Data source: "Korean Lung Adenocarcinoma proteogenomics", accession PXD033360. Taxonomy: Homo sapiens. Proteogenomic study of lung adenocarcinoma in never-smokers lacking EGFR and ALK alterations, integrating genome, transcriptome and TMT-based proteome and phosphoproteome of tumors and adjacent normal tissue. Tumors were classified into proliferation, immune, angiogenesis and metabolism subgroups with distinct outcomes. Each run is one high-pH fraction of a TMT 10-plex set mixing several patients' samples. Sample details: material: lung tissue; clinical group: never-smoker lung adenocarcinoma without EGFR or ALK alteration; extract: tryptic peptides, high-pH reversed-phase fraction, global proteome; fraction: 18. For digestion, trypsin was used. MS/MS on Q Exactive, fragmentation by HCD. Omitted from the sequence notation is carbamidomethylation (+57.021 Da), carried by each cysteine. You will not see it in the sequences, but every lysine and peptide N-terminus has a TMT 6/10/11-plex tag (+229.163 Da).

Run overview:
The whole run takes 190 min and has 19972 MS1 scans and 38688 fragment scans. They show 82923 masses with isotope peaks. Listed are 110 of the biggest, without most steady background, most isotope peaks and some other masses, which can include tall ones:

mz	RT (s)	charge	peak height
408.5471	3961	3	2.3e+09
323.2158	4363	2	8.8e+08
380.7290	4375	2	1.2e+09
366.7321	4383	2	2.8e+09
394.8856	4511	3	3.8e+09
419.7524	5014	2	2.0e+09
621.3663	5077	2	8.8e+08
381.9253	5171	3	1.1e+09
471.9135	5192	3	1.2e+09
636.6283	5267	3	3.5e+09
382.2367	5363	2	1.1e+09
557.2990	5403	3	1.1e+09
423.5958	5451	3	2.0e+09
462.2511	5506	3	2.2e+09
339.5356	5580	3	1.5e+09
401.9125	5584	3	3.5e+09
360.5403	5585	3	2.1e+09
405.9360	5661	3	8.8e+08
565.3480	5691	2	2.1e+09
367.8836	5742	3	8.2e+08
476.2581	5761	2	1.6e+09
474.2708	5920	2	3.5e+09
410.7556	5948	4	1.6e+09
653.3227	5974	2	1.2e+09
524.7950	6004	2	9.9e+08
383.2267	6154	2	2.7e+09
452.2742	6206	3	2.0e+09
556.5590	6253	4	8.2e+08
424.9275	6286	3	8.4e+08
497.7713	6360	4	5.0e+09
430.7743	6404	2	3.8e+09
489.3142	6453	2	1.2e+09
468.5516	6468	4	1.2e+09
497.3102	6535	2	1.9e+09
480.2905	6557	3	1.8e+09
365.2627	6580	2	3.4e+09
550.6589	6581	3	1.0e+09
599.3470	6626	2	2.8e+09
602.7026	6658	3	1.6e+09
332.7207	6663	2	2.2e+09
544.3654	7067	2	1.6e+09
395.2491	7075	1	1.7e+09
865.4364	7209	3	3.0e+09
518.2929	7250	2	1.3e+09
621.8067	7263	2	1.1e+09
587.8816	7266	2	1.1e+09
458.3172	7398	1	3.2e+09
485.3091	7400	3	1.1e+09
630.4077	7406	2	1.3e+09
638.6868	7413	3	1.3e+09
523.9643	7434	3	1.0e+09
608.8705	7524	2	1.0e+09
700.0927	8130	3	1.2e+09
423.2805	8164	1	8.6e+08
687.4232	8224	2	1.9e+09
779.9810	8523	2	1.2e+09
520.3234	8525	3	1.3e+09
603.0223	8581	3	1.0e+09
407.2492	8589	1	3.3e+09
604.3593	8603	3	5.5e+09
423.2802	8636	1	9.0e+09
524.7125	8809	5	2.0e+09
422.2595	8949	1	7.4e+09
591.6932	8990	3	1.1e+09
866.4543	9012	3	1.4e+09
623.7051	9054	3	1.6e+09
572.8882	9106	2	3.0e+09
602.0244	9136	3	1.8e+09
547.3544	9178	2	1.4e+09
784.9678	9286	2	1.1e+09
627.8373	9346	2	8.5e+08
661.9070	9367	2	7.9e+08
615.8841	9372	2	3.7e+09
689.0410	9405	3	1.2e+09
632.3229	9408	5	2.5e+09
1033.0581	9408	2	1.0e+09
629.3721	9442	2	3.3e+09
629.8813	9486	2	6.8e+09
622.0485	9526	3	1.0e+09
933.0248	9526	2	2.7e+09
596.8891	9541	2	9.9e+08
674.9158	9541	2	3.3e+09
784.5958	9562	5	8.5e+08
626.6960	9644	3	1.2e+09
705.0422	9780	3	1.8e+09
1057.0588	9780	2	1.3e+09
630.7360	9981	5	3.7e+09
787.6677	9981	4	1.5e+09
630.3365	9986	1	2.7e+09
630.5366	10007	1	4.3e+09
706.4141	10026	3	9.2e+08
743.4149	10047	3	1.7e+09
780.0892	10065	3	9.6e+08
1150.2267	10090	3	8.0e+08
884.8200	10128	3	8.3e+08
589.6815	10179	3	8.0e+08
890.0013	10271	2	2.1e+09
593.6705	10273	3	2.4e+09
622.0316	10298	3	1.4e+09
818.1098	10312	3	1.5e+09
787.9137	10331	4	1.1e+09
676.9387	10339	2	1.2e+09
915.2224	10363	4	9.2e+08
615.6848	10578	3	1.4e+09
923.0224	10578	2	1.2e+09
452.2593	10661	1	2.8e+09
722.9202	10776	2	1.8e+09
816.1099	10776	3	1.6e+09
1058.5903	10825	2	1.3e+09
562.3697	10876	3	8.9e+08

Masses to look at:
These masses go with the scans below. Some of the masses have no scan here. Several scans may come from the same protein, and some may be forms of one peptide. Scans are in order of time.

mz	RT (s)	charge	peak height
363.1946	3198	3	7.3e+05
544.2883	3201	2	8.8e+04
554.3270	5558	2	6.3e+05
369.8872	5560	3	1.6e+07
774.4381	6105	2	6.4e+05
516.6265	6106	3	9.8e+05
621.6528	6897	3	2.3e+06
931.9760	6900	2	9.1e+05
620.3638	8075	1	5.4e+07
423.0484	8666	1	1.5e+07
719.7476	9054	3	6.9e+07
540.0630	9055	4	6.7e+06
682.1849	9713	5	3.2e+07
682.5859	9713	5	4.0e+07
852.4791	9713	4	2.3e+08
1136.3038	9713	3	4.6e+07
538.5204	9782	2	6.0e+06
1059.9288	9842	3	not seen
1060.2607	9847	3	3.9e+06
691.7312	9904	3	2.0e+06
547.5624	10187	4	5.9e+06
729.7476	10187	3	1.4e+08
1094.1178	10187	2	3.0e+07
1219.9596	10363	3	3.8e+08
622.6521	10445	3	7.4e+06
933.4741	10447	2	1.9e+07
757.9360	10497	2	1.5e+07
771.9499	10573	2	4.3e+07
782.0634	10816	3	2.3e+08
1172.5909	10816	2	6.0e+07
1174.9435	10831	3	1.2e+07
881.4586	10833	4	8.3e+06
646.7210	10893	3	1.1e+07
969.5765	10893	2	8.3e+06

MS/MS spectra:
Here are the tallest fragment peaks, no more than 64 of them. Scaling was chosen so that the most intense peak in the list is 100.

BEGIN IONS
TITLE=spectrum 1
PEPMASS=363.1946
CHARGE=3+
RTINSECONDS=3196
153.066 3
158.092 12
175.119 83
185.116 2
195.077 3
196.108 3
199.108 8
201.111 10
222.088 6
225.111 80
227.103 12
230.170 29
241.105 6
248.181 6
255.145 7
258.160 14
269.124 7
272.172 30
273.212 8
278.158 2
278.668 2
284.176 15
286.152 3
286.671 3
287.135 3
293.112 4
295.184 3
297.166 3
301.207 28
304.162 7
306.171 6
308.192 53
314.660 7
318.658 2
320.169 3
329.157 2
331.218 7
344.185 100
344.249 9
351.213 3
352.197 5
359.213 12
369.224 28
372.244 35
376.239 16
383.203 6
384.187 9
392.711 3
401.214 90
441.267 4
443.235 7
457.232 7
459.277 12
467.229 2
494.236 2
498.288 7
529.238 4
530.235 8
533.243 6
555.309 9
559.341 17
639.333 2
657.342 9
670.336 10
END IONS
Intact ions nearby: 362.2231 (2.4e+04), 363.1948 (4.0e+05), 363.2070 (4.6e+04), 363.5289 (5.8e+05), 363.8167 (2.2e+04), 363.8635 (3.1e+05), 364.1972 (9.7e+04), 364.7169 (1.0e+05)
Labelled peaks: 344.185 (b4²⁺); 401.214 (y3); 175.119 (y1); 230.170 (tag ion); 258.160 (b2²⁺); 158.092 (y1-NH3); 359.213 (b1); 227.103 (internal PE); 201.111 (y3²⁺); 670.336 (b4-NH3); 555.309 (b3-NH3); 384.187 (y3-NH3); 199.108 (internal PE-CO); 457.232 (b6²⁺); 304.162 (y2); 498.288 (b2-NH3); 331.218 (a1); 383.203 (y3-H2O); 392.711 (b5²⁺); 286.671 (b3²⁺); 286.152 (y2-H2O); 287.135 (y5²⁺); 278.158 (b3-NH3²⁺); 329.157 (internal RGD)
Match: ERGDPER
Chance of being right: 0.99
From: Protein OS-9 (OS9, Q13438)

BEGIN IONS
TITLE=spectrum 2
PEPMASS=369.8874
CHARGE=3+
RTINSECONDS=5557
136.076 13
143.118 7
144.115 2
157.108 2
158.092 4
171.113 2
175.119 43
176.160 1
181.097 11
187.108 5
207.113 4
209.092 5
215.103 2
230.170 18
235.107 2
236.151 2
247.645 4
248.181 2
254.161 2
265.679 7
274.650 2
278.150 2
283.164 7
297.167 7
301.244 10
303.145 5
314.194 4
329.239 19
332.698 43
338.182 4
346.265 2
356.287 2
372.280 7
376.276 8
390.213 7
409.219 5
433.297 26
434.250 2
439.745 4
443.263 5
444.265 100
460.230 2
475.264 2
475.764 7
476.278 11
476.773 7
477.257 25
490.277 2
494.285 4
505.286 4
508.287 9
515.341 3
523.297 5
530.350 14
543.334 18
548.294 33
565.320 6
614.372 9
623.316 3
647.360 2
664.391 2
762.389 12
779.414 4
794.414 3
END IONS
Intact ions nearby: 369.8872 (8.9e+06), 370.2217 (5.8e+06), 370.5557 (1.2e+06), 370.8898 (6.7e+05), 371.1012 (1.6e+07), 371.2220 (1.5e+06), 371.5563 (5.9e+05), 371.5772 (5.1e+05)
Labelled peaks: 444.265 (b2); 175.119 (y1); 332.698 (y5²⁺); 548.294 (y4-NH3); 477.257 (y3-NH3); 329.239 (b1); 543.334 (b3); 230.170 (tag ion); 136.076 (Y immonium); 762.389 (y6-NH3); 301.244 (a1); 614.372 (b4); 283.164 (y4²⁺); 143.118 (internal VA-CO); 390.213 (y6²⁺); 565.320 (y4); 187.108 (internal DV-CO); 314.194 (y2-NH3); 779.414 (y6); 207.113 (internal AY-CO); 494.285 (y3); 158.092 (y1-NH3); 247.645 (y3²⁺); 515.341 (a3); 215.103 (internal DV); 490.277 (internal VAYR); 157.108 (y1-H2O); 647.360 (y5-NH3); 274.650 (y4-NH3²⁺); 235.107 (internal AY); 171.113 (internal VA); 664.391 (y5)
Match: VDVAYRR
Chance of being right: 0.98
From: Plectin (PLEC, Q15149) (or a close relative)

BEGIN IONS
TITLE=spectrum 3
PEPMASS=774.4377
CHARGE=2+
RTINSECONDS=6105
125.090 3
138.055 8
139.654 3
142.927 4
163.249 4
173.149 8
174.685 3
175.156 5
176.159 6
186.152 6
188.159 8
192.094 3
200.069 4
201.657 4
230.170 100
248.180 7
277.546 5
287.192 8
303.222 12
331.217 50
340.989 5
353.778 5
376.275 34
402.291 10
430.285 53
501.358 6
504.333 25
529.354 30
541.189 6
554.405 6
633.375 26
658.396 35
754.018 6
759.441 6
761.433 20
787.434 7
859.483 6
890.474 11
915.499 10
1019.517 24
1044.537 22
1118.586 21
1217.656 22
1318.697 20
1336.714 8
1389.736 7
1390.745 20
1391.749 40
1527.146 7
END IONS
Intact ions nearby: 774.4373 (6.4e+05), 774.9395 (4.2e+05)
Labelled peaks: 230.170 (tag ion); 430.285 (b2); 331.217 (b1); 658.396 (b4); 376.275 (y1); 529.354 (b3); 633.375 (y3); 504.333 (y2); 1019.517 (y6); 1044.537 (b7); 1217.656 (y8); 1118.586 (y7); 761.433 (y4); 303.222 (a1); 890.474 (y5); 915.499 (b6); 402.291 (a2); 787.434 (b5); 759.441 (a5); 501.358 (a3)
Match: TVVEEQEQK
Chance of being right: 0.99
From: Plectin (PLEC, Q15149)

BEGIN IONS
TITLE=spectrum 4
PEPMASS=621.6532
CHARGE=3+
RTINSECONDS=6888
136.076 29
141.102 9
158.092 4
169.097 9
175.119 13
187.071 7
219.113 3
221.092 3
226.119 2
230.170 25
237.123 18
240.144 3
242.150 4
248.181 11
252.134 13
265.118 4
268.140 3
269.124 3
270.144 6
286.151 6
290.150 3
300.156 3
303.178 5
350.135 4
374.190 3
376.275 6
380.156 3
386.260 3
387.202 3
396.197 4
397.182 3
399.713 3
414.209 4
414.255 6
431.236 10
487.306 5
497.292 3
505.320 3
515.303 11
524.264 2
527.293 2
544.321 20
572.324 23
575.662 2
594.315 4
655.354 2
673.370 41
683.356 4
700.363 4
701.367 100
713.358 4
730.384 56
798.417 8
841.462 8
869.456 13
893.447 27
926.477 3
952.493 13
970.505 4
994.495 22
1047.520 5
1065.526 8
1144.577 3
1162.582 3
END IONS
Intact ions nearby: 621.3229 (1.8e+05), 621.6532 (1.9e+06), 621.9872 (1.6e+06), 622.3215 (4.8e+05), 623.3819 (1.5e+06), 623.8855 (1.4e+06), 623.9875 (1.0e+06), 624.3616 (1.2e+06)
Labelled peaks: 701.367 (b5); 730.384 (y6); 673.370 (a5); 136.076 (Y immonium); 893.447 (y7); 230.170 (tag ion); 572.324 (b4); 994.495 (y8); 544.321 (y4); 237.123 (internal TY-CO); 952.493 (b8-H2O); 869.456 (b7); 175.119 (y1); 252.134 (internal PAT-H2O); 515.303 (b3); 431.236 (y3); 169.097 (internal PA); 141.102 (internal PA-CO); 841.462 (a7); 1065.526 (y9); 798.417 (b6); 187.071 (internal GE); 286.151 (y2-NH3); 414.255 (b2); 270.144 (internal PAT); 303.178 (y2); 1047.520 (y9-H2O); 487.306 (a3); 350.135 (internal YGE); 683.356 (b5-H2O); 970.505 (b8); 242.150 (internal LQ); 158.092 (y1-NH3); 265.118 (internal TY); 414.209 (y3-NH3); 713.358 (y6-NH3); 221.092 (internal YG); 300.156 (internal GEL); 386.260 (a2); 1144.577 (y10-H2O); 1162.582 (y10); 497.292 (b3-H2O); 527.293 (y4-NH3); 655.354 (y5-H2O); 524.264 (y9-H2O²⁺)
Match: PSTGEPATYGELQQR
Chance of being right: 0.99
From: Plectin (PLEC, Q15149)

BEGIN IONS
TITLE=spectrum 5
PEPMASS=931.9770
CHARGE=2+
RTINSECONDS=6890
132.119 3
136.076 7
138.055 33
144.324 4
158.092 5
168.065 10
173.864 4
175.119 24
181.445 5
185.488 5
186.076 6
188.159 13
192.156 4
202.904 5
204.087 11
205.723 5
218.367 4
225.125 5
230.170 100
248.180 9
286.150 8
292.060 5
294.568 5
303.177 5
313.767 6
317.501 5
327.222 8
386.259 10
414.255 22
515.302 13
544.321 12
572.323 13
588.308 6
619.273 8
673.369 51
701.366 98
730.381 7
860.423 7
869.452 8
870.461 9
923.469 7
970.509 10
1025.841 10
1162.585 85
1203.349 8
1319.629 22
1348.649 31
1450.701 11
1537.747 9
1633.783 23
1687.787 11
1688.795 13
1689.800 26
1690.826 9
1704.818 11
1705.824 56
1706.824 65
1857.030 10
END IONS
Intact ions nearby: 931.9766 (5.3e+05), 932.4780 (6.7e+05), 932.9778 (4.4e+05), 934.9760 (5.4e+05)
The same neutral mass as scan 4, at another charge and at about the same time. Recurring here: scan 4's b5, b7, b8, y1, y2, y4, y6 and y10.
Labelled peaks: 230.170 (tag ion); 701.366 (b5); 1162.585 (y10); 673.369 (y5); 1348.649 (y12); 175.119 (y1); 1319.629 (b11); 414.255 (b2); 515.302 (b3); 572.323 (b4); 544.321 (y4); 970.509 (b8); 386.259 (a2); 869.452 (b7); 619.273 (internal PATYGE); 286.150 (y2-NH3); 327.222 (b1); 730.381 (y6); 923.469 (prec-NH3²⁺); 136.076 (Y immonium); 158.092 (y1-NH3); 303.177 (y2)
Match: PSTGEPATYGELQQR
Chance of being right: 0.99
From: Plectin (PLEC, Q15149)

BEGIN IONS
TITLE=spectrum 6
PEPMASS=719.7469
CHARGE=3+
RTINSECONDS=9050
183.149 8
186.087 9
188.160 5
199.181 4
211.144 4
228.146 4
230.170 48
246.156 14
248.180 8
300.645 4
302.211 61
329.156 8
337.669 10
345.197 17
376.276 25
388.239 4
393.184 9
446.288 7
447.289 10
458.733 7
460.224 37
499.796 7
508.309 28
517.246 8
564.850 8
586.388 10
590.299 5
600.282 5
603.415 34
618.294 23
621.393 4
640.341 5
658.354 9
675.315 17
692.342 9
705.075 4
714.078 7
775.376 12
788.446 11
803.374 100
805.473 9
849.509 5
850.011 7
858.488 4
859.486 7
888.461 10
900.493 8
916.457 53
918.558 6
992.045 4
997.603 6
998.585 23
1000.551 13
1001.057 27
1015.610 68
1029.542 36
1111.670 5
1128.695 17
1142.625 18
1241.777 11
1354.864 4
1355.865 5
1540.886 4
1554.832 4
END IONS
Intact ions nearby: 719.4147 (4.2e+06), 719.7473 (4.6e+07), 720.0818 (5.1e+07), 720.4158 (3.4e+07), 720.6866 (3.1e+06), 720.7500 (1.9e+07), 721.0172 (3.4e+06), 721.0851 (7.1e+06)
Labelled peaks: 803.374 (b6); 1015.610 (y7); 302.211 (y3²⁺); 916.457 (b7); 230.170 (tag ion); 460.224 (b2); 1029.542 (b8); 603.415 (y3); 508.309 (y7²⁺); 376.276 (y1); 998.585 (y7-NH3); 618.294 (b4); 1142.625 (b9); 1128.695 (y8); 675.315 (b5); 345.197 (b1); 775.376 (a6); 1241.777 (y9); 788.446 (y5-NH3); 586.388 (y3-NH3); 888.461 (a7); 805.473 (y5); 186.087 (internal GQ); 517.246 (b3); 564.850 (y8²⁺); 183.149 (internal LP-CO); 499.796 (y7-NH3²⁺); 714.078 (prec-NH3³⁺); 850.011 (y14²⁺ iso1); 997.603 (y7-H2O); 918.558 (y6); 590.299 (a4); 600.282 (b4-H2O); 1355.865 (y10 iso1); 1111.670 (y8-NH3); 640.341 (internal PLSDAR); 849.509 (y14²⁺); 621.393 (y9²⁺); 1354.864 (y10); 211.144 (internal LP); 1554.832 (b13); 228.146 (internal AR)
Match: DDGTGQLLLPLSDARK
Chance of being right: 0.99
From: Plectin (PLEC, Q15149)

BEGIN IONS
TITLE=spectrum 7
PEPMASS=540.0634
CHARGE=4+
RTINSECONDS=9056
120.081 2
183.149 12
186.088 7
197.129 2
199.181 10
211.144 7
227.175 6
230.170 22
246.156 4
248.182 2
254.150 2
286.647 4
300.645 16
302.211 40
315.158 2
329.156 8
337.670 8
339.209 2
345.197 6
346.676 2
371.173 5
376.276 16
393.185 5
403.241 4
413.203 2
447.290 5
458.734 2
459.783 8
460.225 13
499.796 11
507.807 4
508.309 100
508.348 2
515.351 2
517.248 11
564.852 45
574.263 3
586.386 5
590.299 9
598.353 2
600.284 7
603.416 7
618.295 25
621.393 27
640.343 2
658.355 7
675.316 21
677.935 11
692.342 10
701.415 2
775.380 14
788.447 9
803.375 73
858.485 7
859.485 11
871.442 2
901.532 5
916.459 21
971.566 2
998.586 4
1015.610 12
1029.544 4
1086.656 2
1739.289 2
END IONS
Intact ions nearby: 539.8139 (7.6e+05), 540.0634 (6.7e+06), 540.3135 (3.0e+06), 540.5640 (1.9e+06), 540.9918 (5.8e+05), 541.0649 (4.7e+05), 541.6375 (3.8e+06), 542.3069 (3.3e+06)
The same neutral mass as scan 6, in a different charge state and at about the same time. The peaks in common include scan 6's b8, y1, y3, y3²⁺, y7, y7²⁺, y8²⁺ and y9²⁺.
Labelled peaks: 508.309 (y7²⁺); 803.375 (b6); 564.852 (y8²⁺); 302.211 (y3²⁺); 621.393 (y9²⁺); 618.295 (b4); 230.170 (tag ion); 916.459 (b7); 675.316 (b5); 376.276 (y1); 775.380 (a6); 460.225 (b2); 1015.610 (y7); 183.149 (internal LP-CO); 677.935 (y10²⁺); 517.248 (b3); 499.796 (y7-NH3²⁺); 199.181 (internal LL-CO); 788.447 (y5-NH3); 590.299 (a4); 459.783 (y6²⁺); 186.088 (internal GQ); 211.144 (internal LP); 603.416 (y3); 600.284 (b4-H2O); 345.197 (b1); 227.175 (internal LL); 901.532 (y6-NH3); 586.386 (y3-NH3); 1029.544 (b8); 998.586 (y7-NH3); 403.241 (y5²⁺); 701.415 (y4-NH3); 413.203 (internal PLSD); 339.209 (y7³⁺); 640.343 (internal PLSDAR); 515.351 (y2-NH3)
Match: DDGTGQLLLPLSDARK
Chance of being right: 0.99
From: Plectin (PLEC, Q15149)

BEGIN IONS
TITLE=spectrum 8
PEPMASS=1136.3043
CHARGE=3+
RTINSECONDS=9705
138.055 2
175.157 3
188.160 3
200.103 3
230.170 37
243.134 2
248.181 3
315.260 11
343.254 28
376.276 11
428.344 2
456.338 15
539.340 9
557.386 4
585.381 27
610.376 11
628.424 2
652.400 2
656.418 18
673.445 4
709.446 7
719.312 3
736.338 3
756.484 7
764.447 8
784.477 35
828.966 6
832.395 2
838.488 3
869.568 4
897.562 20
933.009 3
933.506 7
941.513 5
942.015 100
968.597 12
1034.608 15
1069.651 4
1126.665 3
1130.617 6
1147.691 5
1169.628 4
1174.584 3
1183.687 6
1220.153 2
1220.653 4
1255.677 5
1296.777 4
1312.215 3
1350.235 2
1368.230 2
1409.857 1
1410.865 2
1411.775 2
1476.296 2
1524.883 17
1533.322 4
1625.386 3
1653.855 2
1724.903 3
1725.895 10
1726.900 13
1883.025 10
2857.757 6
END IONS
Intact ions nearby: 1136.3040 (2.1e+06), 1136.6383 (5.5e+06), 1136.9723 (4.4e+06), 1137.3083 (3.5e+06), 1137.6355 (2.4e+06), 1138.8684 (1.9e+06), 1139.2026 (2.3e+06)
Labelled peaks: 942.015 (y14²⁺); 230.170 (tag ion); 784.477 (b5); 343.254 (b1); 585.381 (b3); 897.562 (b6); 656.418 (b4); 1524.883 (b13); 456.338 (b2); 1034.608 (y7); 968.597 (b7); 376.276 (y1); 315.260 (a1); 610.376 (y3); 1883.025 (y14); 539.340 (y2); 764.447 (y11²⁺); 709.446 (y4); 756.484 (a5); 933.506 (y14-NH3²⁺); 828.966 (y12²⁺); 1183.687 (b10); 1130.617 (b19²⁺); 941.513 (y24³⁺); 1147.691 (y8); 1255.677 (y21²⁺); 1296.777 (b11); 1220.653 (y20²⁺ iso1); 869.568 (a6); 1169.628 (y19²⁺); 1069.651 (b8); 557.386 (a3); 1312.215 (y22²⁺); 736.338 (internal PEESHR); 838.488 (y5); 200.103 (internal AQ); 1126.665 (b9); 933.009 (y14-H2O²⁺); 652.400 (y9²⁺); 1411.775 (y24²⁺); 1476.296 (y25²⁺); 628.424 (a4); 428.344 (a2); 1220.153 (y20²⁺); 1410.865 (b12 iso1); 243.134 (internal LE); 1409.857 (b12)
Match: LLEAQIATGGIIDPEESHRLPVEVAYK
Chance of being right: 0.99
From: Plectin (PLEC, Q15149)

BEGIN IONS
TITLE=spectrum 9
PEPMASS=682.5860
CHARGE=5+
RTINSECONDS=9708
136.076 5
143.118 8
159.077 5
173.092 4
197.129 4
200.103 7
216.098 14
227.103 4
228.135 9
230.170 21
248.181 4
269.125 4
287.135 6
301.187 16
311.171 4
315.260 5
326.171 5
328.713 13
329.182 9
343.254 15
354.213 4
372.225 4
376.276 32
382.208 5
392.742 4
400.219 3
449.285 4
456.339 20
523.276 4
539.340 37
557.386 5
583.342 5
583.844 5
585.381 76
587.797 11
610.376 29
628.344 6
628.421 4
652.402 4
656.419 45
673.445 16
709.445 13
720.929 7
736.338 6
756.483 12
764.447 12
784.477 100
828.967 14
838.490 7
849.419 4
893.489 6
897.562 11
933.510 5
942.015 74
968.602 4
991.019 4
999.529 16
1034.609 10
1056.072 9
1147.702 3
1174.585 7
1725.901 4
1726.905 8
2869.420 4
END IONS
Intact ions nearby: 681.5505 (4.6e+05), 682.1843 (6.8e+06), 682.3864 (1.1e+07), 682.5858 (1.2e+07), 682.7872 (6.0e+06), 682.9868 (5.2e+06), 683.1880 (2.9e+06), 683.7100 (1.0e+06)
Labelled peaks: 784.477 (b5); 585.381 (b3); 942.015 (y14²⁺); 656.419 (b4); 539.340 (y2); 376.276 (y1); 610.376 (y3); 230.170 (tag ion); 456.339 (b2); 999.529 (y15²⁺); 343.254 (b1); 216.098 (internal TGG); 828.967 (y12²⁺); 709.445 (y4); 764.447 (y11²⁺); 756.483 (a5); 897.562 (b6); 1034.609 (y7); 228.135 (internal GGI); 1056.072 (y16²⁺); 329.182 (internal TGGI); 200.103 (internal AQ); 838.490 (y5); 720.929 (y10²⁺); 628.344 (y14³⁺); 287.135 (internal ATGG); 893.489 (y13²⁺); 736.338 (internal PEESHR); 159.077 (internal TG); 933.510 (y14-NH3²⁺); 136.076 (Y immonium); 315.260 (a1); 557.386 (a3); 326.171 (internal IDP); 652.402 (y9²⁺); 227.103 (internal PE); 173.092 (internal AT); 968.602 (b7); 197.129 (internal PV); 628.421 (a4); 991.019 (y15-NH3²⁺); 1147.702 (y8)
Match: LLEAQIATGGIIDPEESHRLPVEVAYK picked at isotope +2
Chance of being right: 0.99
From: Plectin (PLEC, Q15149)

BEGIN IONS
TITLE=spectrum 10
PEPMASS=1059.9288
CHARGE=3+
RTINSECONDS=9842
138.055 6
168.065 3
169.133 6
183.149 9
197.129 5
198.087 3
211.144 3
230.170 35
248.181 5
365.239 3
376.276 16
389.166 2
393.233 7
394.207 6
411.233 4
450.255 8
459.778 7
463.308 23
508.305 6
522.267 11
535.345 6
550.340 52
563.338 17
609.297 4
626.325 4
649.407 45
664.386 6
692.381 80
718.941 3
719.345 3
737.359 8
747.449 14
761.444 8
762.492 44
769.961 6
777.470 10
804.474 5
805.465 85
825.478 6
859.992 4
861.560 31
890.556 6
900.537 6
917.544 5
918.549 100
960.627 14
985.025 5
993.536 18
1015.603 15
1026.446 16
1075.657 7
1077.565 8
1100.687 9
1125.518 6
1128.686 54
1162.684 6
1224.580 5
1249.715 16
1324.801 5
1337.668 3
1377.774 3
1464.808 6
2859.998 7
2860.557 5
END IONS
Labelled peaks: 918.549 (b6); 805.465 (b5); 692.381 (b4); 1128.686 (b8); 550.340 (y3); 649.407 (y4); 762.492 (y5); 230.170 (tag ion); 861.560 (y6); 463.308 (y2); 563.338 (b3); 376.276 (y1); 1249.715 (y10); 1015.603 (b7); 960.627 (y7); 777.470 (a5); 183.149 (internal LP-CO); 1100.687 (a8); 450.255 (b2); 1075.657 (y8); 393.233 (b1); 1464.808 (y12); 664.386 (a4); 1162.684 (y9); 169.133 (internal PV-CO); 535.345 (a3); 890.556 (a6); 900.537 (b6-H2O); 197.129 (internal PV); 1324.801 (b10); 211.144 (internal LP); 365.239 (a1); 1377.774 (y11); 389.166 (internal SSDV)
Match: YGIEILPLPVM[Oxidation]GGQSQSSDVVIVSSK
Chance of being right: 0.90
From: Protein OS-9 (OS9, Q13438)

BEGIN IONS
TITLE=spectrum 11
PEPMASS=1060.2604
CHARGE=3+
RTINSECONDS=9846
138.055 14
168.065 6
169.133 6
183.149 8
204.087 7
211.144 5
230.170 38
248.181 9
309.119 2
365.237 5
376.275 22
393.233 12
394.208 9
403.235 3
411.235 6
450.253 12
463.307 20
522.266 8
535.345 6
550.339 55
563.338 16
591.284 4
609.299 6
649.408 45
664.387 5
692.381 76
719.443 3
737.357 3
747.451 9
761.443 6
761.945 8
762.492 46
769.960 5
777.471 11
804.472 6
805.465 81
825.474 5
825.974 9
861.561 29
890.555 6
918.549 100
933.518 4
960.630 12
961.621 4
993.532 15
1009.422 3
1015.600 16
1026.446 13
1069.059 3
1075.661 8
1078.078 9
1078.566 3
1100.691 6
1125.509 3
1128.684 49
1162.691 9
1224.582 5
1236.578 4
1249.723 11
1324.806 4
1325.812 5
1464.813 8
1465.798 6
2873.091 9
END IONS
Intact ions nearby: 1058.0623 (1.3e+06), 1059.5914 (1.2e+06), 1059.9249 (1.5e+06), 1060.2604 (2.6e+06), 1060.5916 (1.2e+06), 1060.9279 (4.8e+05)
Labelled peaks: 918.549 (b6); 805.465 (b5); 692.381 (b4); 550.339 (y3); 1128.684 (b8); 762.492 (y5); 649.408 (y4); 230.170 (tag ion); 861.561 (y6); 376.275 (y1); 463.307 (y2); 1015.600 (b7); 563.338 (b3); 960.630 (y7); 393.233 (b1); 450.253 (b2); 777.471 (a5); 1249.723 (y10); 1162.691 (y9); 1464.813 (y12); 1075.661 (y8); 183.149 (internal LP-CO); 535.345 (a3); 1100.691 (a8); 890.555 (a6); 365.237 (a1); 1325.812 (b10 iso1); 211.144 (internal LP); 664.387 (a4); 1324.806 (b10)
Match: YGIEILPLPVM[Oxidation]GGQSQSSDVVIVSSK picked at isotope +1
Chance of being right: 0.98
From: Protein OS-9 (OS9, Q13438)

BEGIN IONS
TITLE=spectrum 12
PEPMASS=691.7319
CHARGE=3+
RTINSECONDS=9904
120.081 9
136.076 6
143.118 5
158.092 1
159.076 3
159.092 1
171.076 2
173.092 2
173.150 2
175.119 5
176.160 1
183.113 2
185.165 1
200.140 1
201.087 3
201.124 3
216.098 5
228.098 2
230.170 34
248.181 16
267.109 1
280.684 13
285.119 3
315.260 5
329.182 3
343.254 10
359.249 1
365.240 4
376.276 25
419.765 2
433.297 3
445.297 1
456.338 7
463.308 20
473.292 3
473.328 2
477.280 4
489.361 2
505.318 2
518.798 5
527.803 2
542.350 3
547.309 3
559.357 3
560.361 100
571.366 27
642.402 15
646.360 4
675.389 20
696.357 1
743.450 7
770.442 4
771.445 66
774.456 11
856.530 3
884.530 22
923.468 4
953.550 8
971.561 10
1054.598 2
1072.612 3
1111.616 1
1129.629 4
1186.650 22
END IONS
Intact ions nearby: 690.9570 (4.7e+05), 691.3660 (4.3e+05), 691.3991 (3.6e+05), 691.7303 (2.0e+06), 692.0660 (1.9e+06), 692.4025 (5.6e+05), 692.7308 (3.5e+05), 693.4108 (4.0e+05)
Labelled peaks: 560.361 (y3); 771.445 (b5); 230.170 (tag ion); 571.366 (b3); 376.276 (y1); 884.530 (b6); 1186.650 (b10); 463.308 (y2); 675.389 (y4); 642.402 (b4); 280.684 (y3²⁺); 774.456 (y5); 971.561 (b7); 343.254 (b1); 953.550 (b7-H2O); 743.450 (a5); 456.338 (b2); 216.098 (internal TGG); 315.260 (a1); 1129.629 (b9); 856.530 (a6); 1072.612 (b8); 542.350 (y3-H2O); 329.182 (internal TGGI); 201.124 (internal LS); 159.076 (internal TG); 201.087 (internal AQ[Deamidated]); 1054.598 (b8-H2O); 173.092 (internal AQ[Deamidated]-CO); 183.113 (internal LS-H2O); 359.249 (y1-NH3); 1111.616 (b9-H2O); 445.297 (y2-H2O)
Match: LLDAQ[Deamidated]LSTGGIVDPSK
Chance of being right: 0.99
From: Plectin (PLEC, Q15149)

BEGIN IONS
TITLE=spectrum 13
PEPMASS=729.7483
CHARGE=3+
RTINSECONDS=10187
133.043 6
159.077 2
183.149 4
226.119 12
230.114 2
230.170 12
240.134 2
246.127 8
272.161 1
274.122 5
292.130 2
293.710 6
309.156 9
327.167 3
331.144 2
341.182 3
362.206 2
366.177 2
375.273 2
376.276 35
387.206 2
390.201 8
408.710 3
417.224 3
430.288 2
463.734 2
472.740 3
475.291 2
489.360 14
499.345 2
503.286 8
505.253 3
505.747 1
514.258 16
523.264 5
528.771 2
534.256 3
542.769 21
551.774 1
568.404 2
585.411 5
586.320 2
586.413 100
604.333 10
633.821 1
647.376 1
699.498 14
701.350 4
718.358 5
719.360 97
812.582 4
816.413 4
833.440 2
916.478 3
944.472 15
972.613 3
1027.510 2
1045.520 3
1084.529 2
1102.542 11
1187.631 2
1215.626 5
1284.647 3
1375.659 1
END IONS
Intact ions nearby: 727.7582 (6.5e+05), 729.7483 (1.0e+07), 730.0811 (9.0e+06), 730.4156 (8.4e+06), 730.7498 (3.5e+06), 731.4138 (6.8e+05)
Labelled peaks: 586.413 (y3); 719.360 (b4); 376.276 (y1); 944.472 (b6); 489.360 (y2); 699.498 (y4); 230.170 (tag ion); 226.119 (internal PQ); 1102.542 (b8); 604.333 (b3); 309.156 (internal PQT-H2O); 503.286 (b2); 246.127 (internal LC-CO); 390.201 (b1); 133.043 (C(cam) immonium); 293.710 (y3²⁺); 1215.626 (b9); 274.122 (internal LC); 701.350 (b4-H2O); 816.413 (b5); 812.582 (y5); 916.478 (a6); 1045.520 (b7); 972.613 (y6); 327.167 (internal PQT); 475.291 (a2); 331.144 (internal GLC); 387.206 (internal LCL); 1084.529 (b8-H2O); 362.206 (a1); 586.320 (b3-H2O); 1027.510 (b7-H2O); 568.404 (y3-H2O); 230.114 (internal QT); 1187.631 (a9); 159.077 (internal TG); 1375.659 (b10); 272.161 (internal TGL)
Match: CITDPQTGLCLLPLK
Chance of being right: 0.99
From: Plectin (PLEC, Q15149)

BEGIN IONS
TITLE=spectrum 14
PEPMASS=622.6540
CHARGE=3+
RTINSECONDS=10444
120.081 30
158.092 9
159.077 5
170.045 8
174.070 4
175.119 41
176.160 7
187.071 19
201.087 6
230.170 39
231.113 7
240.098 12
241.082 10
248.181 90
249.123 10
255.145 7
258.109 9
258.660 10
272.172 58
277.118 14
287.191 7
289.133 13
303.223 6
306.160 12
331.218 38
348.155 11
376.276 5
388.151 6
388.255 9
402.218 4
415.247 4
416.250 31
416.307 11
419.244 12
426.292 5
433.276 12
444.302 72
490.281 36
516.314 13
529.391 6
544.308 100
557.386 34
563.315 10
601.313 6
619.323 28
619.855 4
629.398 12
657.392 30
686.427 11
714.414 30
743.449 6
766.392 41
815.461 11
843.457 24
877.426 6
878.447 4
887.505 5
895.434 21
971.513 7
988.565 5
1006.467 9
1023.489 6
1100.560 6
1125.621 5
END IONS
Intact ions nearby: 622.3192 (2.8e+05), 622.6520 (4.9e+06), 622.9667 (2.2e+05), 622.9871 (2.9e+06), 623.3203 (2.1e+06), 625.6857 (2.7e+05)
Labelled peaks: 544.308 (b2); 766.392 (y6); 175.119 (y1); 230.170 (tag ion); 490.281 (y4); 416.250 (b1); 120.081 (F immonium); 714.414 (b4); 657.392 (b3); 619.323 (y5); 843.457 (b5); 895.434 (y7); 187.071 (internal GE); 277.118 (internal EF); 289.133 (y2-NH3); 516.314 (a2); 419.244 (y3); 306.160 (y2); 240.098 (internal EQ-H2O); 629.398 (a3); 815.461 (a5); 348.155 (internal FEA); 249.123 (internal EF-CO); 1006.467 (y8-NH3); 158.092 (y1-NH3); 258.109 (internal EQ); 388.255 (a1); 971.513 (b6); 1100.560 (b7); 601.313 (y5-H2O); 1023.489 (y8); 201.087 (internal EA); 877.426 (y7-H2O); 159.077 (internal GE-CO); 402.218 (y3-NH3)
Match: WQIGEQEFEALMR
Chance of being right: 0.99
From: Alpha-adducin (ADD1, P35611)

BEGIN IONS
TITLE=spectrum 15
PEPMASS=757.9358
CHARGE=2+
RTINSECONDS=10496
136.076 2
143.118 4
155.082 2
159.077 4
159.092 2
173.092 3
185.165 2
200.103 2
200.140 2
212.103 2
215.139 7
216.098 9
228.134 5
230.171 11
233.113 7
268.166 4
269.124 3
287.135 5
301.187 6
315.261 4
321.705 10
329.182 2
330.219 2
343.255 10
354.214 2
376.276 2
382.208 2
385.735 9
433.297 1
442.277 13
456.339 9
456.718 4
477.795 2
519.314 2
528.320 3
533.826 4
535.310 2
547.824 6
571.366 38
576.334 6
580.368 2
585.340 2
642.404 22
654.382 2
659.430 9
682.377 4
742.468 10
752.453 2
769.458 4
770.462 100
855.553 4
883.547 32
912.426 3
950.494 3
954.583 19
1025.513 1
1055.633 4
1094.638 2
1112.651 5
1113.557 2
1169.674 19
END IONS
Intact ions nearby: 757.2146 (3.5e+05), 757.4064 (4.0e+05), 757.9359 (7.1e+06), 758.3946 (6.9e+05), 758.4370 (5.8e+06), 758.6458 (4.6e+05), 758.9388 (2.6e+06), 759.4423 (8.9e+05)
Labelled peaks: 770.462 (b5); 571.366 (b3); 883.547 (b6); 642.404 (b4); 954.583 (b7); 1169.674 (b10); 230.171 (tag ion); 343.255 (b1); 742.468 (a5); 216.098 (internal TGG); 456.339 (b2); 233.113 (y2); 1112.651 (b9); 287.135 (internal ATGG); 228.134 (internal GGI); 159.077 (internal TG); 1055.633 (b8); 855.553 (a6); 315.261 (a1); 173.092 (internal AT); 329.182 (internal TGGI); 1094.638 (b9-H2O); 752.453 (b5-H2O); 155.082 (internal AT-H2O); 200.103 (internal AQ)
Match: LLDAQLATGGIVD
Chance of being right: 0.99
From: Plectin (PLEC, Q15149)

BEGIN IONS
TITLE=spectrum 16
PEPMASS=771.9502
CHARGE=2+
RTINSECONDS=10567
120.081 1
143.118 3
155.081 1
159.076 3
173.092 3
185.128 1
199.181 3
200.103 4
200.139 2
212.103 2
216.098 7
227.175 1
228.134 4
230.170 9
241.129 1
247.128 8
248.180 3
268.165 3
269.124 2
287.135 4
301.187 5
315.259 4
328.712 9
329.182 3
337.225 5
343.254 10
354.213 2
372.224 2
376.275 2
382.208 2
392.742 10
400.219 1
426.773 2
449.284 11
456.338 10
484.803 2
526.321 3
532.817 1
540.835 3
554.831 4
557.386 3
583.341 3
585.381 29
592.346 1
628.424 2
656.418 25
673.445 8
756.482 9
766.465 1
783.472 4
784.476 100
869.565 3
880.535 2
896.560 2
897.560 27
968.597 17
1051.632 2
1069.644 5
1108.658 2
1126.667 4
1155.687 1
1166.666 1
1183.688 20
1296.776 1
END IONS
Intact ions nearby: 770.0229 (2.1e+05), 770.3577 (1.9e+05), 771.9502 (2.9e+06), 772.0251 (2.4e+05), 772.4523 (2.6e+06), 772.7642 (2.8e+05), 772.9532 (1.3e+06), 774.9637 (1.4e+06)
Relative to scan 8, this peptide measures about 1864.01 Da lighter. Recurring here: that scan's b4, b5, b6, b7, b8, b9, b10 and b11.
Labelled peaks: 784.476 (b5); 585.381 (b3); 897.560 (b6); 656.418 (b4); 1183.688 (b10); 968.597 (b7); 343.254 (b1); 456.338 (b2); 756.482 (a5); 230.170 (tag ion); 247.128 (y2); 216.098 (internal TGG); 1069.644 (b8); 287.135 (internal ATGG); 200.103 (internal AQ); 1126.667 (b9); 228.134 (internal GGI); 315.259 (a1); 159.076 (internal TG); 329.182 (internal TGGI); 869.565 (a6); 173.092 (internal AT); 557.386 (a3); 199.181 (internal II-CO); 1108.658 (b9-H2O); 880.535 (b6-NH3); 628.424 (a4); 1051.632 (b8-H2O); 766.465 (b5-H2O); 227.175 (internal II); 155.081 (internal AT-H2O); 185.128 (internal IA); 1155.687 (a10); 1296.776 (b11); 1166.666 (b10-NH3)
Match: LLEAQIATGGIID
Chance of being right: 0.99
From: Plectin (PLEC, Q15149) (or a close relative)

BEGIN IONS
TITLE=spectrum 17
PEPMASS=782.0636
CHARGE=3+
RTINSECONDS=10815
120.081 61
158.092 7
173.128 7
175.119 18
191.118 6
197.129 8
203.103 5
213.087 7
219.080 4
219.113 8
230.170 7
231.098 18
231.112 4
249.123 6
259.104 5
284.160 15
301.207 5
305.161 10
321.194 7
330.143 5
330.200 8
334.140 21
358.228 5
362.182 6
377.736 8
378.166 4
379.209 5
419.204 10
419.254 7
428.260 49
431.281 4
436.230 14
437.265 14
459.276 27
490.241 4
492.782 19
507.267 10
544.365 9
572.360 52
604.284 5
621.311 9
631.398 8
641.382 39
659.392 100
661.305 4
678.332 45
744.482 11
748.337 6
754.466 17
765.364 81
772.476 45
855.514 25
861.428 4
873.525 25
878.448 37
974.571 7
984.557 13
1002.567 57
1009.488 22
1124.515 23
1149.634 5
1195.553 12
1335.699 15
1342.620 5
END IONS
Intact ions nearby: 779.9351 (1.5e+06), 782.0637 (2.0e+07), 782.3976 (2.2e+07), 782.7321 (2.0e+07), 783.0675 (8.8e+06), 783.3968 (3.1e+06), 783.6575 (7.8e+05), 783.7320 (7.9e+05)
Labelled peaks: 659.392 (b5); 765.364 (y8); 120.081 (F immonium); 1002.567 (b8); 572.360 (b4); 772.476 (b6); 678.332 (y7); 641.382 (b5-H2O); 878.448 (y9); 459.276 (b3); 873.525 (b7); 855.514 (b7-H2O); 1124.515 (y11); 1009.488 (y10); 334.140 (internal FAD); 175.119 (y1); 231.098 (internal TE); 754.466 (b6-H2O); 1335.699 (b11); 436.230 (y4); 984.557 (b8-H2O); 1195.553 (y12); 744.482 (a6); 507.267 (y5); 419.204 (y4-NH3); 305.161 (y2-NH3); 544.365 (a4); 621.311 (y6); 219.113 (internal FA); 631.398 (a5); 158.092 (y1-NH3); 213.087 (internal TE-H2O); 974.571 (a8); 230.170 (tag ion); 748.337 (y8-NH3); 191.118 (internal FA-CO); 362.182 (y3-NH3); 604.284 (y6-NH3); 379.209 (y3); 301.207 (b1); 358.228 (b2); 259.104 (internal SGN); 203.103 (internal TE-CO); 330.143 (internal SGNA); 1149.634 (b9); 1342.620 (y13); 431.281 (a3); 490.241 (y5-NH3); 661.305 (y7-NH3); 378.166 (internal TEF); 861.428 (y9-NH3)
Match: AGTLSITEFADMLSGNAGGFR
Chance of being right: 0.99
From: Plectin (PLEC, Q15149)

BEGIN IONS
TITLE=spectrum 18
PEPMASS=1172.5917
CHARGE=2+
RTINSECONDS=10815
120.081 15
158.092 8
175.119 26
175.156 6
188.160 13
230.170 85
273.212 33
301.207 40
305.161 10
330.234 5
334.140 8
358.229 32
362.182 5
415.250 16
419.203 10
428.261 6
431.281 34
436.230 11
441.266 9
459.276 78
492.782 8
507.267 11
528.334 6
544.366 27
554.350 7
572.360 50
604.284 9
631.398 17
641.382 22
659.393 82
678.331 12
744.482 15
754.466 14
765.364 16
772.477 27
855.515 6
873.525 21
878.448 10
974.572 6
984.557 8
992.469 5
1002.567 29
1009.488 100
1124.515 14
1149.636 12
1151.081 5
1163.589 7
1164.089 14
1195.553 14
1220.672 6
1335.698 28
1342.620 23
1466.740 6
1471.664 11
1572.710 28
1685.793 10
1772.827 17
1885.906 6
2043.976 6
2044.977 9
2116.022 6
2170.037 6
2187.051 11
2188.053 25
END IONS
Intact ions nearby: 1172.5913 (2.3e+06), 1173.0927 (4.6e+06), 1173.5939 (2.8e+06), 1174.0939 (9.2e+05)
Same neutral mass as scan 17, at another charge and at about the same time. The peaks in common include scan 17's y5, y7, y8, y9, y10, y11, y12 and y13.
Labelled peaks: 1009.488 (y10); 230.170 (tag ion); 659.393 (b5); 459.276 (b3); 572.360 (b4); 301.207 (b1); 431.281 (a3); 273.212 (a1); 358.229 (b2); 1002.567 (b8); 1572.710 (y15); 1335.698 (b11); 772.477 (b6); 544.366 (a4); 175.119 (y1); 1342.620 (y13); 641.382 (b5-H2O); 873.525 (b7); 631.398 (a5); 1772.827 (y17); 765.364 (y8); 744.482 (a6); 120.081 (F immonium); 1164.089 (prec-NH3²⁺); 1195.553 (y12); 1124.515 (y11); 754.466 (b6-H2O); 1149.636 (b9); 678.331 (y7); 436.230 (y4); 1471.664 (y14); 507.267 (y5); 878.448 (y9); 419.203 (y4-NH3); 1685.793 (y16); 305.161 (y2-NH3); 441.266 (b3-H2O); 2044.977 (y20 iso1); 604.284 (y6-NH3); 334.140 (internal FAD); 158.092 (y1-NH3); 984.557 (b8-H2O); 1163.589 (prec-H2O²⁺); 554.350 (b4-H2O); 855.515 (b7-H2O); 1220.672 (b10); 2043.976 (y20); 1466.740 (b12); 1885.906 (y18); 974.572 (a8); 992.469 (y10-NH3); 330.234 (a2); 362.182 (y3-NH3)
Match: AGTLSITEFADMLSGNAGGFR
Chance of being right: 0.99
From: Plectin (PLEC, Q15149)

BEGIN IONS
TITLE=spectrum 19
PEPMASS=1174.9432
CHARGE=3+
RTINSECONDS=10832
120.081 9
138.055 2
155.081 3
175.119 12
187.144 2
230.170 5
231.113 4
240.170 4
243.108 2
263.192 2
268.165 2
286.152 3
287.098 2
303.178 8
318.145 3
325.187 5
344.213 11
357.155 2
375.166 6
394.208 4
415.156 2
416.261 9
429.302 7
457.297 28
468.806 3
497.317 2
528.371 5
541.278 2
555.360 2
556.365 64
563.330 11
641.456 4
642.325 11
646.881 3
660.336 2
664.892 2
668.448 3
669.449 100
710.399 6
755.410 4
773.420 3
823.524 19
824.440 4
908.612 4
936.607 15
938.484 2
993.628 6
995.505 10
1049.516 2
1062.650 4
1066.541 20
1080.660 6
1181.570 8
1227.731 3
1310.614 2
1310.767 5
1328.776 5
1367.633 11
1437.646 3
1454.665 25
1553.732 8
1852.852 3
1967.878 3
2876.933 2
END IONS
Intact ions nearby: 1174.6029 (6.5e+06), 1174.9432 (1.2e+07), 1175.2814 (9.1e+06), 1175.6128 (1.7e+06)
Labelled peaks: 669.449 (b4); 556.365 (b3); 457.297 (b2); 1454.665 (y13); 1066.541 (y9); 823.524 (b6); 936.607 (b7); 175.119 (y1); 1367.633 (y12); 563.330 (y4); 344.213 (b1); 995.505 (y8); 416.261 (y3); 120.081 (F immonium); 1181.570 (y10); 303.178 (y2); 1553.732 (y14); 429.302 (a2); 1080.660 (b9); 710.399 (y5); 993.628 (b8); 528.371 (a3); 1310.767 (b11-H2O); 230.170 (tag ion); 325.187 (internal PGIG); 1328.776 (b11); 1062.650 (b9-H2O); 824.440 (y6); 908.612 (a7); 641.456 (a4); 1437.646 (y13-NH3); 1852.852 (y17); 155.081 (internal PG); 1967.878 (y18); 286.152 (y2-NH3); 1227.731 (b10); 415.156 (internal DGNQ); 268.165 (internal LPG); 1049.516 (y9-NH3); 938.484 (y7); 287.098 (internal DGN); 1310.614 (y11); 243.108 (internal NQ)
Match: NLVLPGIGSFTIIDGNQVSGEDAGNNFFLQR picked at isotope +1
Chance of being right: 0.98
From: NEDD8-activating enzyme E1 regulatory subunit (NAE1, Q13564)

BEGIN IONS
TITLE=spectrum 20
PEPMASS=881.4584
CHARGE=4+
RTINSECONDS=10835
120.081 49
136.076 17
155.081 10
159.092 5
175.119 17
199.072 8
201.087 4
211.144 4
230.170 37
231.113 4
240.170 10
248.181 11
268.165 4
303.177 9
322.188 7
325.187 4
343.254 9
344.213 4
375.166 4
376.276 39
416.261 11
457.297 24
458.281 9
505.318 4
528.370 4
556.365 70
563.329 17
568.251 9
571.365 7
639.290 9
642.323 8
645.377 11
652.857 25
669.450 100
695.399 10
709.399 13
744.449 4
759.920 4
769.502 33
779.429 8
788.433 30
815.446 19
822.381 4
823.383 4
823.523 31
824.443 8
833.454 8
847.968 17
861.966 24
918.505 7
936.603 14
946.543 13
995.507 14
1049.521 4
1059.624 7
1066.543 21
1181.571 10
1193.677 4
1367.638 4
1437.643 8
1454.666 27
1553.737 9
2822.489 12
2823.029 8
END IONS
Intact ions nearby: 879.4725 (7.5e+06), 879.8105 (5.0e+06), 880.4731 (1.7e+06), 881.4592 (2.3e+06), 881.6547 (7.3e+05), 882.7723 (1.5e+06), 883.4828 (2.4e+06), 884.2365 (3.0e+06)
Labelled peaks: 669.450 (b4); 556.365 (b3); 120.081 (F immonium); 230.170 (tag ion); 823.523 (b6); 1454.666 (y13); 457.297 (b2); 1066.543 (y9); 175.119 (y1); 563.329 (y4); 995.507 (y8); 936.603 (b7); 416.261 (y3); 155.081 (internal PG); 1181.571 (y10); 303.177 (y2); 1553.737 (y14); 824.443 (y6); 1437.643 (y13-NH3); 325.187 (internal PGIG); 1049.521 (y9-NH3); 1367.638 (y12); 344.213 (b1); 211.144 (internal LP); 268.165 (internal LPG); 528.370 (a3)
Match: NLVLPGIGSFTIIDGNQVSGEDAGNNFFLQR picked at isotope +1
Chance of being right: 0.45
Other candidates: NLVLPGIGSFTIIDGN[Deamidated]QVSGEDAGNNFFLQR (confidence 0.40); NLVLPGIGSFTIIDGNQ[Deamidated]VSGEDAGNNFFLQR (confidence 0.10)
The extra dalton could be deamidation or an isotope peak.
From: NEDD8-activating enzyme E1 regulatory subunit (NAE1, Q13564)

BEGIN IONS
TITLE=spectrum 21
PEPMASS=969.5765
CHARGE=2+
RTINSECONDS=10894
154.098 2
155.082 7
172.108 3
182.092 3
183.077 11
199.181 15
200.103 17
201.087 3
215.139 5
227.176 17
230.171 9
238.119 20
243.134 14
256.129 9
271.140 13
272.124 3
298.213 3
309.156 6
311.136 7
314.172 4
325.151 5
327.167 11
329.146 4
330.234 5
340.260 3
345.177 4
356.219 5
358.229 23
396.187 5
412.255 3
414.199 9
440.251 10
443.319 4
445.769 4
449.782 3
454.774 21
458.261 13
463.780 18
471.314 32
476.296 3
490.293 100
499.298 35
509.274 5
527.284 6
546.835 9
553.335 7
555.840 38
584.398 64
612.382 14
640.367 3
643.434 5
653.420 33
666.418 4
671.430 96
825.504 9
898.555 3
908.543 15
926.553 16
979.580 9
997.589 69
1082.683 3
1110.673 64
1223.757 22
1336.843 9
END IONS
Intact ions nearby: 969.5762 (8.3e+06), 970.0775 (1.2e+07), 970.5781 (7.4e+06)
Labelled peaks: 671.430 (b4); 997.589 (b8); 584.398 (b3); 1110.673 (b9); 653.420 (b4-H2O); 471.314 (b2); 358.229 (b1); 1223.757 (b10); 238.119 (internal PGT-H2O); 227.176 (internal LL); 200.103 (internal AQ); 926.553 (b7); 908.543 (b7-H2O); 199.181 (internal LL-CO); 243.134 (internal LE); 271.140 (y3-H2O); 327.167 (internal PGTA); 183.077 (internal EA-H2O); 440.251 (internal PGTAL); 256.129 (internal PGT); 825.504 (b6); 1336.843 (b11); 979.580 (b8-H2O); 230.171 (tag ion); 311.136 (internal EAQ-H2O); 155.082 (internal PG); 553.335 (internal PGTALI); 330.234 (a1); 356.219 (internal LLE); 643.434 (a4); 215.139 (internal LE-CO); 443.319 (a2); 314.172 (internal LEA); 329.146 (internal EAQ); 272.124 (y3-NH3); 201.087 (internal EA); 172.108 (internal AQ-CO); 1082.683 (a9); 340.260 (internal LIL); 898.555 (a7); 298.213 (internal ALI)
Match: QLLSPGTALILLEAQAA
Chance of being right: 0.99
From: Plectin (PLEC, Q15149)

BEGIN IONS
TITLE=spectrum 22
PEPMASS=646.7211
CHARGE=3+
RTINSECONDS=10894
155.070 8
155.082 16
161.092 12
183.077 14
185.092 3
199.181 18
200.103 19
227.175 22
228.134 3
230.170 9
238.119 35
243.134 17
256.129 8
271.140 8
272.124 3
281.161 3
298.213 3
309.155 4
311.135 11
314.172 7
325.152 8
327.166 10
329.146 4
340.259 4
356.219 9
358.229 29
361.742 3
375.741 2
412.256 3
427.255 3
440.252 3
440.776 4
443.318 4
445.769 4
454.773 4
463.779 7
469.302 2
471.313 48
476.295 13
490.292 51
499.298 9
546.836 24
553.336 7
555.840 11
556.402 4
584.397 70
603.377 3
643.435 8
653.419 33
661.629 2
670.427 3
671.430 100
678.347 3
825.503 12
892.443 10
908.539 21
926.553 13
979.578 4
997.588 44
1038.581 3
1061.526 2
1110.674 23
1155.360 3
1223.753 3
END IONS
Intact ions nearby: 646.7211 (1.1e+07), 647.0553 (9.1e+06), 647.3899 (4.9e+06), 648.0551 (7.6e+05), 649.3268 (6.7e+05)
Same neutral mass as scan 21, at another charge and at about the same time. The peaks in common include scan 21's b2, b3, b4, b6, b7, b8, b9 and b10.
Labelled peaks: 671.430 (b4); 584.397 (b3); 471.313 (b2); 997.588 (b8); 238.119 (internal PGT-H2O); 653.419 (b4-H2O); 358.229 (b1); 1110.674 (b9); 227.175 (internal LL); 908.539 (b7-H2O); 200.103 (internal AQ); 199.181 (internal LL-CO); 243.134 (internal LE); 155.082 (internal PG); 926.553 (b7); 161.092 (y2); 825.503 (b6); 311.135 (internal EAQ-H2O); 327.166 (internal PGTA); 230.170 (tag ion); 356.219 (internal LLE); 271.140 (y3-H2O); 256.129 (internal PGT); 643.435 (a4); 314.172 (internal LEA); 553.336 (internal PGTALI); 979.578 (b8-H2O); 443.318 (a2); 556.402 (a3); 340.259 (internal LIL); 329.146 (internal EAQ); 440.252 (internal PGTAL); 1223.753 (b10); 298.213 (internal ALI); 272.124 (y3-NH3); 185.092 (internal SP); 427.255 (internal LLEA); 469.302 (internal ILLE)
Match: QLLSPGTALILLEAQAA
Chance of being right: 0.99
From: Plectin (PLEC, Q15149)

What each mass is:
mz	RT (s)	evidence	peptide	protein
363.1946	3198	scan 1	ERGDPER	OS9
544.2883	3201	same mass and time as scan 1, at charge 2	ERGDPER	OS9
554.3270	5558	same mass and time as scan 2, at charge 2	VDVAYRR	PLEC (or a close relative)
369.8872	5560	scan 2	VDVAYRR	PLEC (or a close relative)
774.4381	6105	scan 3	TVVEEQEQK	PLEC
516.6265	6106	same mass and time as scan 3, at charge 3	TVVEEQEQK	PLEC
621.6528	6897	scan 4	PSTGEPATYGELQQR	PLEC
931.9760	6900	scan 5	PSTGEPATYGELQQR	PLEC
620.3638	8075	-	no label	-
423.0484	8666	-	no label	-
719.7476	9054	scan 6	DDGTGQLLLPLSDARK	PLEC
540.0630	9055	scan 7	DDGTGQLLLPLSDARK	PLEC
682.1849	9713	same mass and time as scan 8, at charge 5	LLEAQIATGGIIDPEESHRLPVEVAYK	PLEC
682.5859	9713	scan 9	LLEAQIATGGIIDPEESHRLPVEVAYK picked at isotope +2	PLEC
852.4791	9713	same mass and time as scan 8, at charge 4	LLEAQIATGGIIDPEESHRLPVEVAYK	PLEC
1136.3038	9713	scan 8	LLEAQIATGGIIDPEESHRLPVEVAYK	PLEC
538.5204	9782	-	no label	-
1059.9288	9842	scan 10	YGIEILPLPVM[Oxidation]GGQSQSSDVVIVSSK	OS9
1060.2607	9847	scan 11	YGIEILPLPVM[Oxidation]GGQSQSSDVVIVSSK picked at isotope +1	OS9
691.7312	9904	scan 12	LLDAQ[Deamidated]LSTGGIVDPSK	PLEC
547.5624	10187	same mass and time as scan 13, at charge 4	CITDPQTGLCLLPLK	PLEC
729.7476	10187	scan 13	CITDPQTGLCLLPLK	PLEC
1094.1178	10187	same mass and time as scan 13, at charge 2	CITDPQTGLCLLPLK	PLEC
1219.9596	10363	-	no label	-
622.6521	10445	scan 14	WQIGEQEFEALMR	ADD1
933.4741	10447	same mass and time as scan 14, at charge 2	WQIGEQEFEALMR	ADD1
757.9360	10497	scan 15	LLDAQLATGGIVD	PLEC
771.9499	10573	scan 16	LLEAQIATGGIID	PLEC (or a close relative)
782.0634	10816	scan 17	AGTLSITEFADMLSGNAGGFR	PLEC
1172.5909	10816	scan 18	AGTLSITEFADMLSGNAGGFR	PLEC
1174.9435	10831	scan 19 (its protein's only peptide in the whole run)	NLVLPGIGSFTIIDGNQVSGEDAGNNFFLQR picked at isotope +1	NAE1 (rests on one peptide)
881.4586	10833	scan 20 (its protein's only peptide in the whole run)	NLVLPGIGSFTIIDGNQVSGEDAGNNFFLQR picked at isotope +1 (uncertain)	NAE1 (rests on one peptide)
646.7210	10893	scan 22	QLLSPGTALILLEAQAA	PLEC
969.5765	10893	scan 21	QLLSPGTALILLEAQAA	PLEC

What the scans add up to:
- Scans 1, 10 and 11: 2 peptides of Protein OS-9 (OS9, Q13438). These scans cover residues 41-66 and 403-409 of its 667 residues.
- Scans 2, 3, 4, 5, 6, 7, 8, 9, 12, 13, 15, 16, 17, 18, 21 and 22: 11 peptides of Plectin (PLEC, Q15149). These scans cover residues 2856-2872, 2963-2969, 3098-3106, 3270-3285, 3321-3335, 3601-3613, 3936-3948, 4004-4019, 4179-4205, 4245-4259 and 4361-4381 of its 4684 residues. 2 of the peptides could also come from a close relative.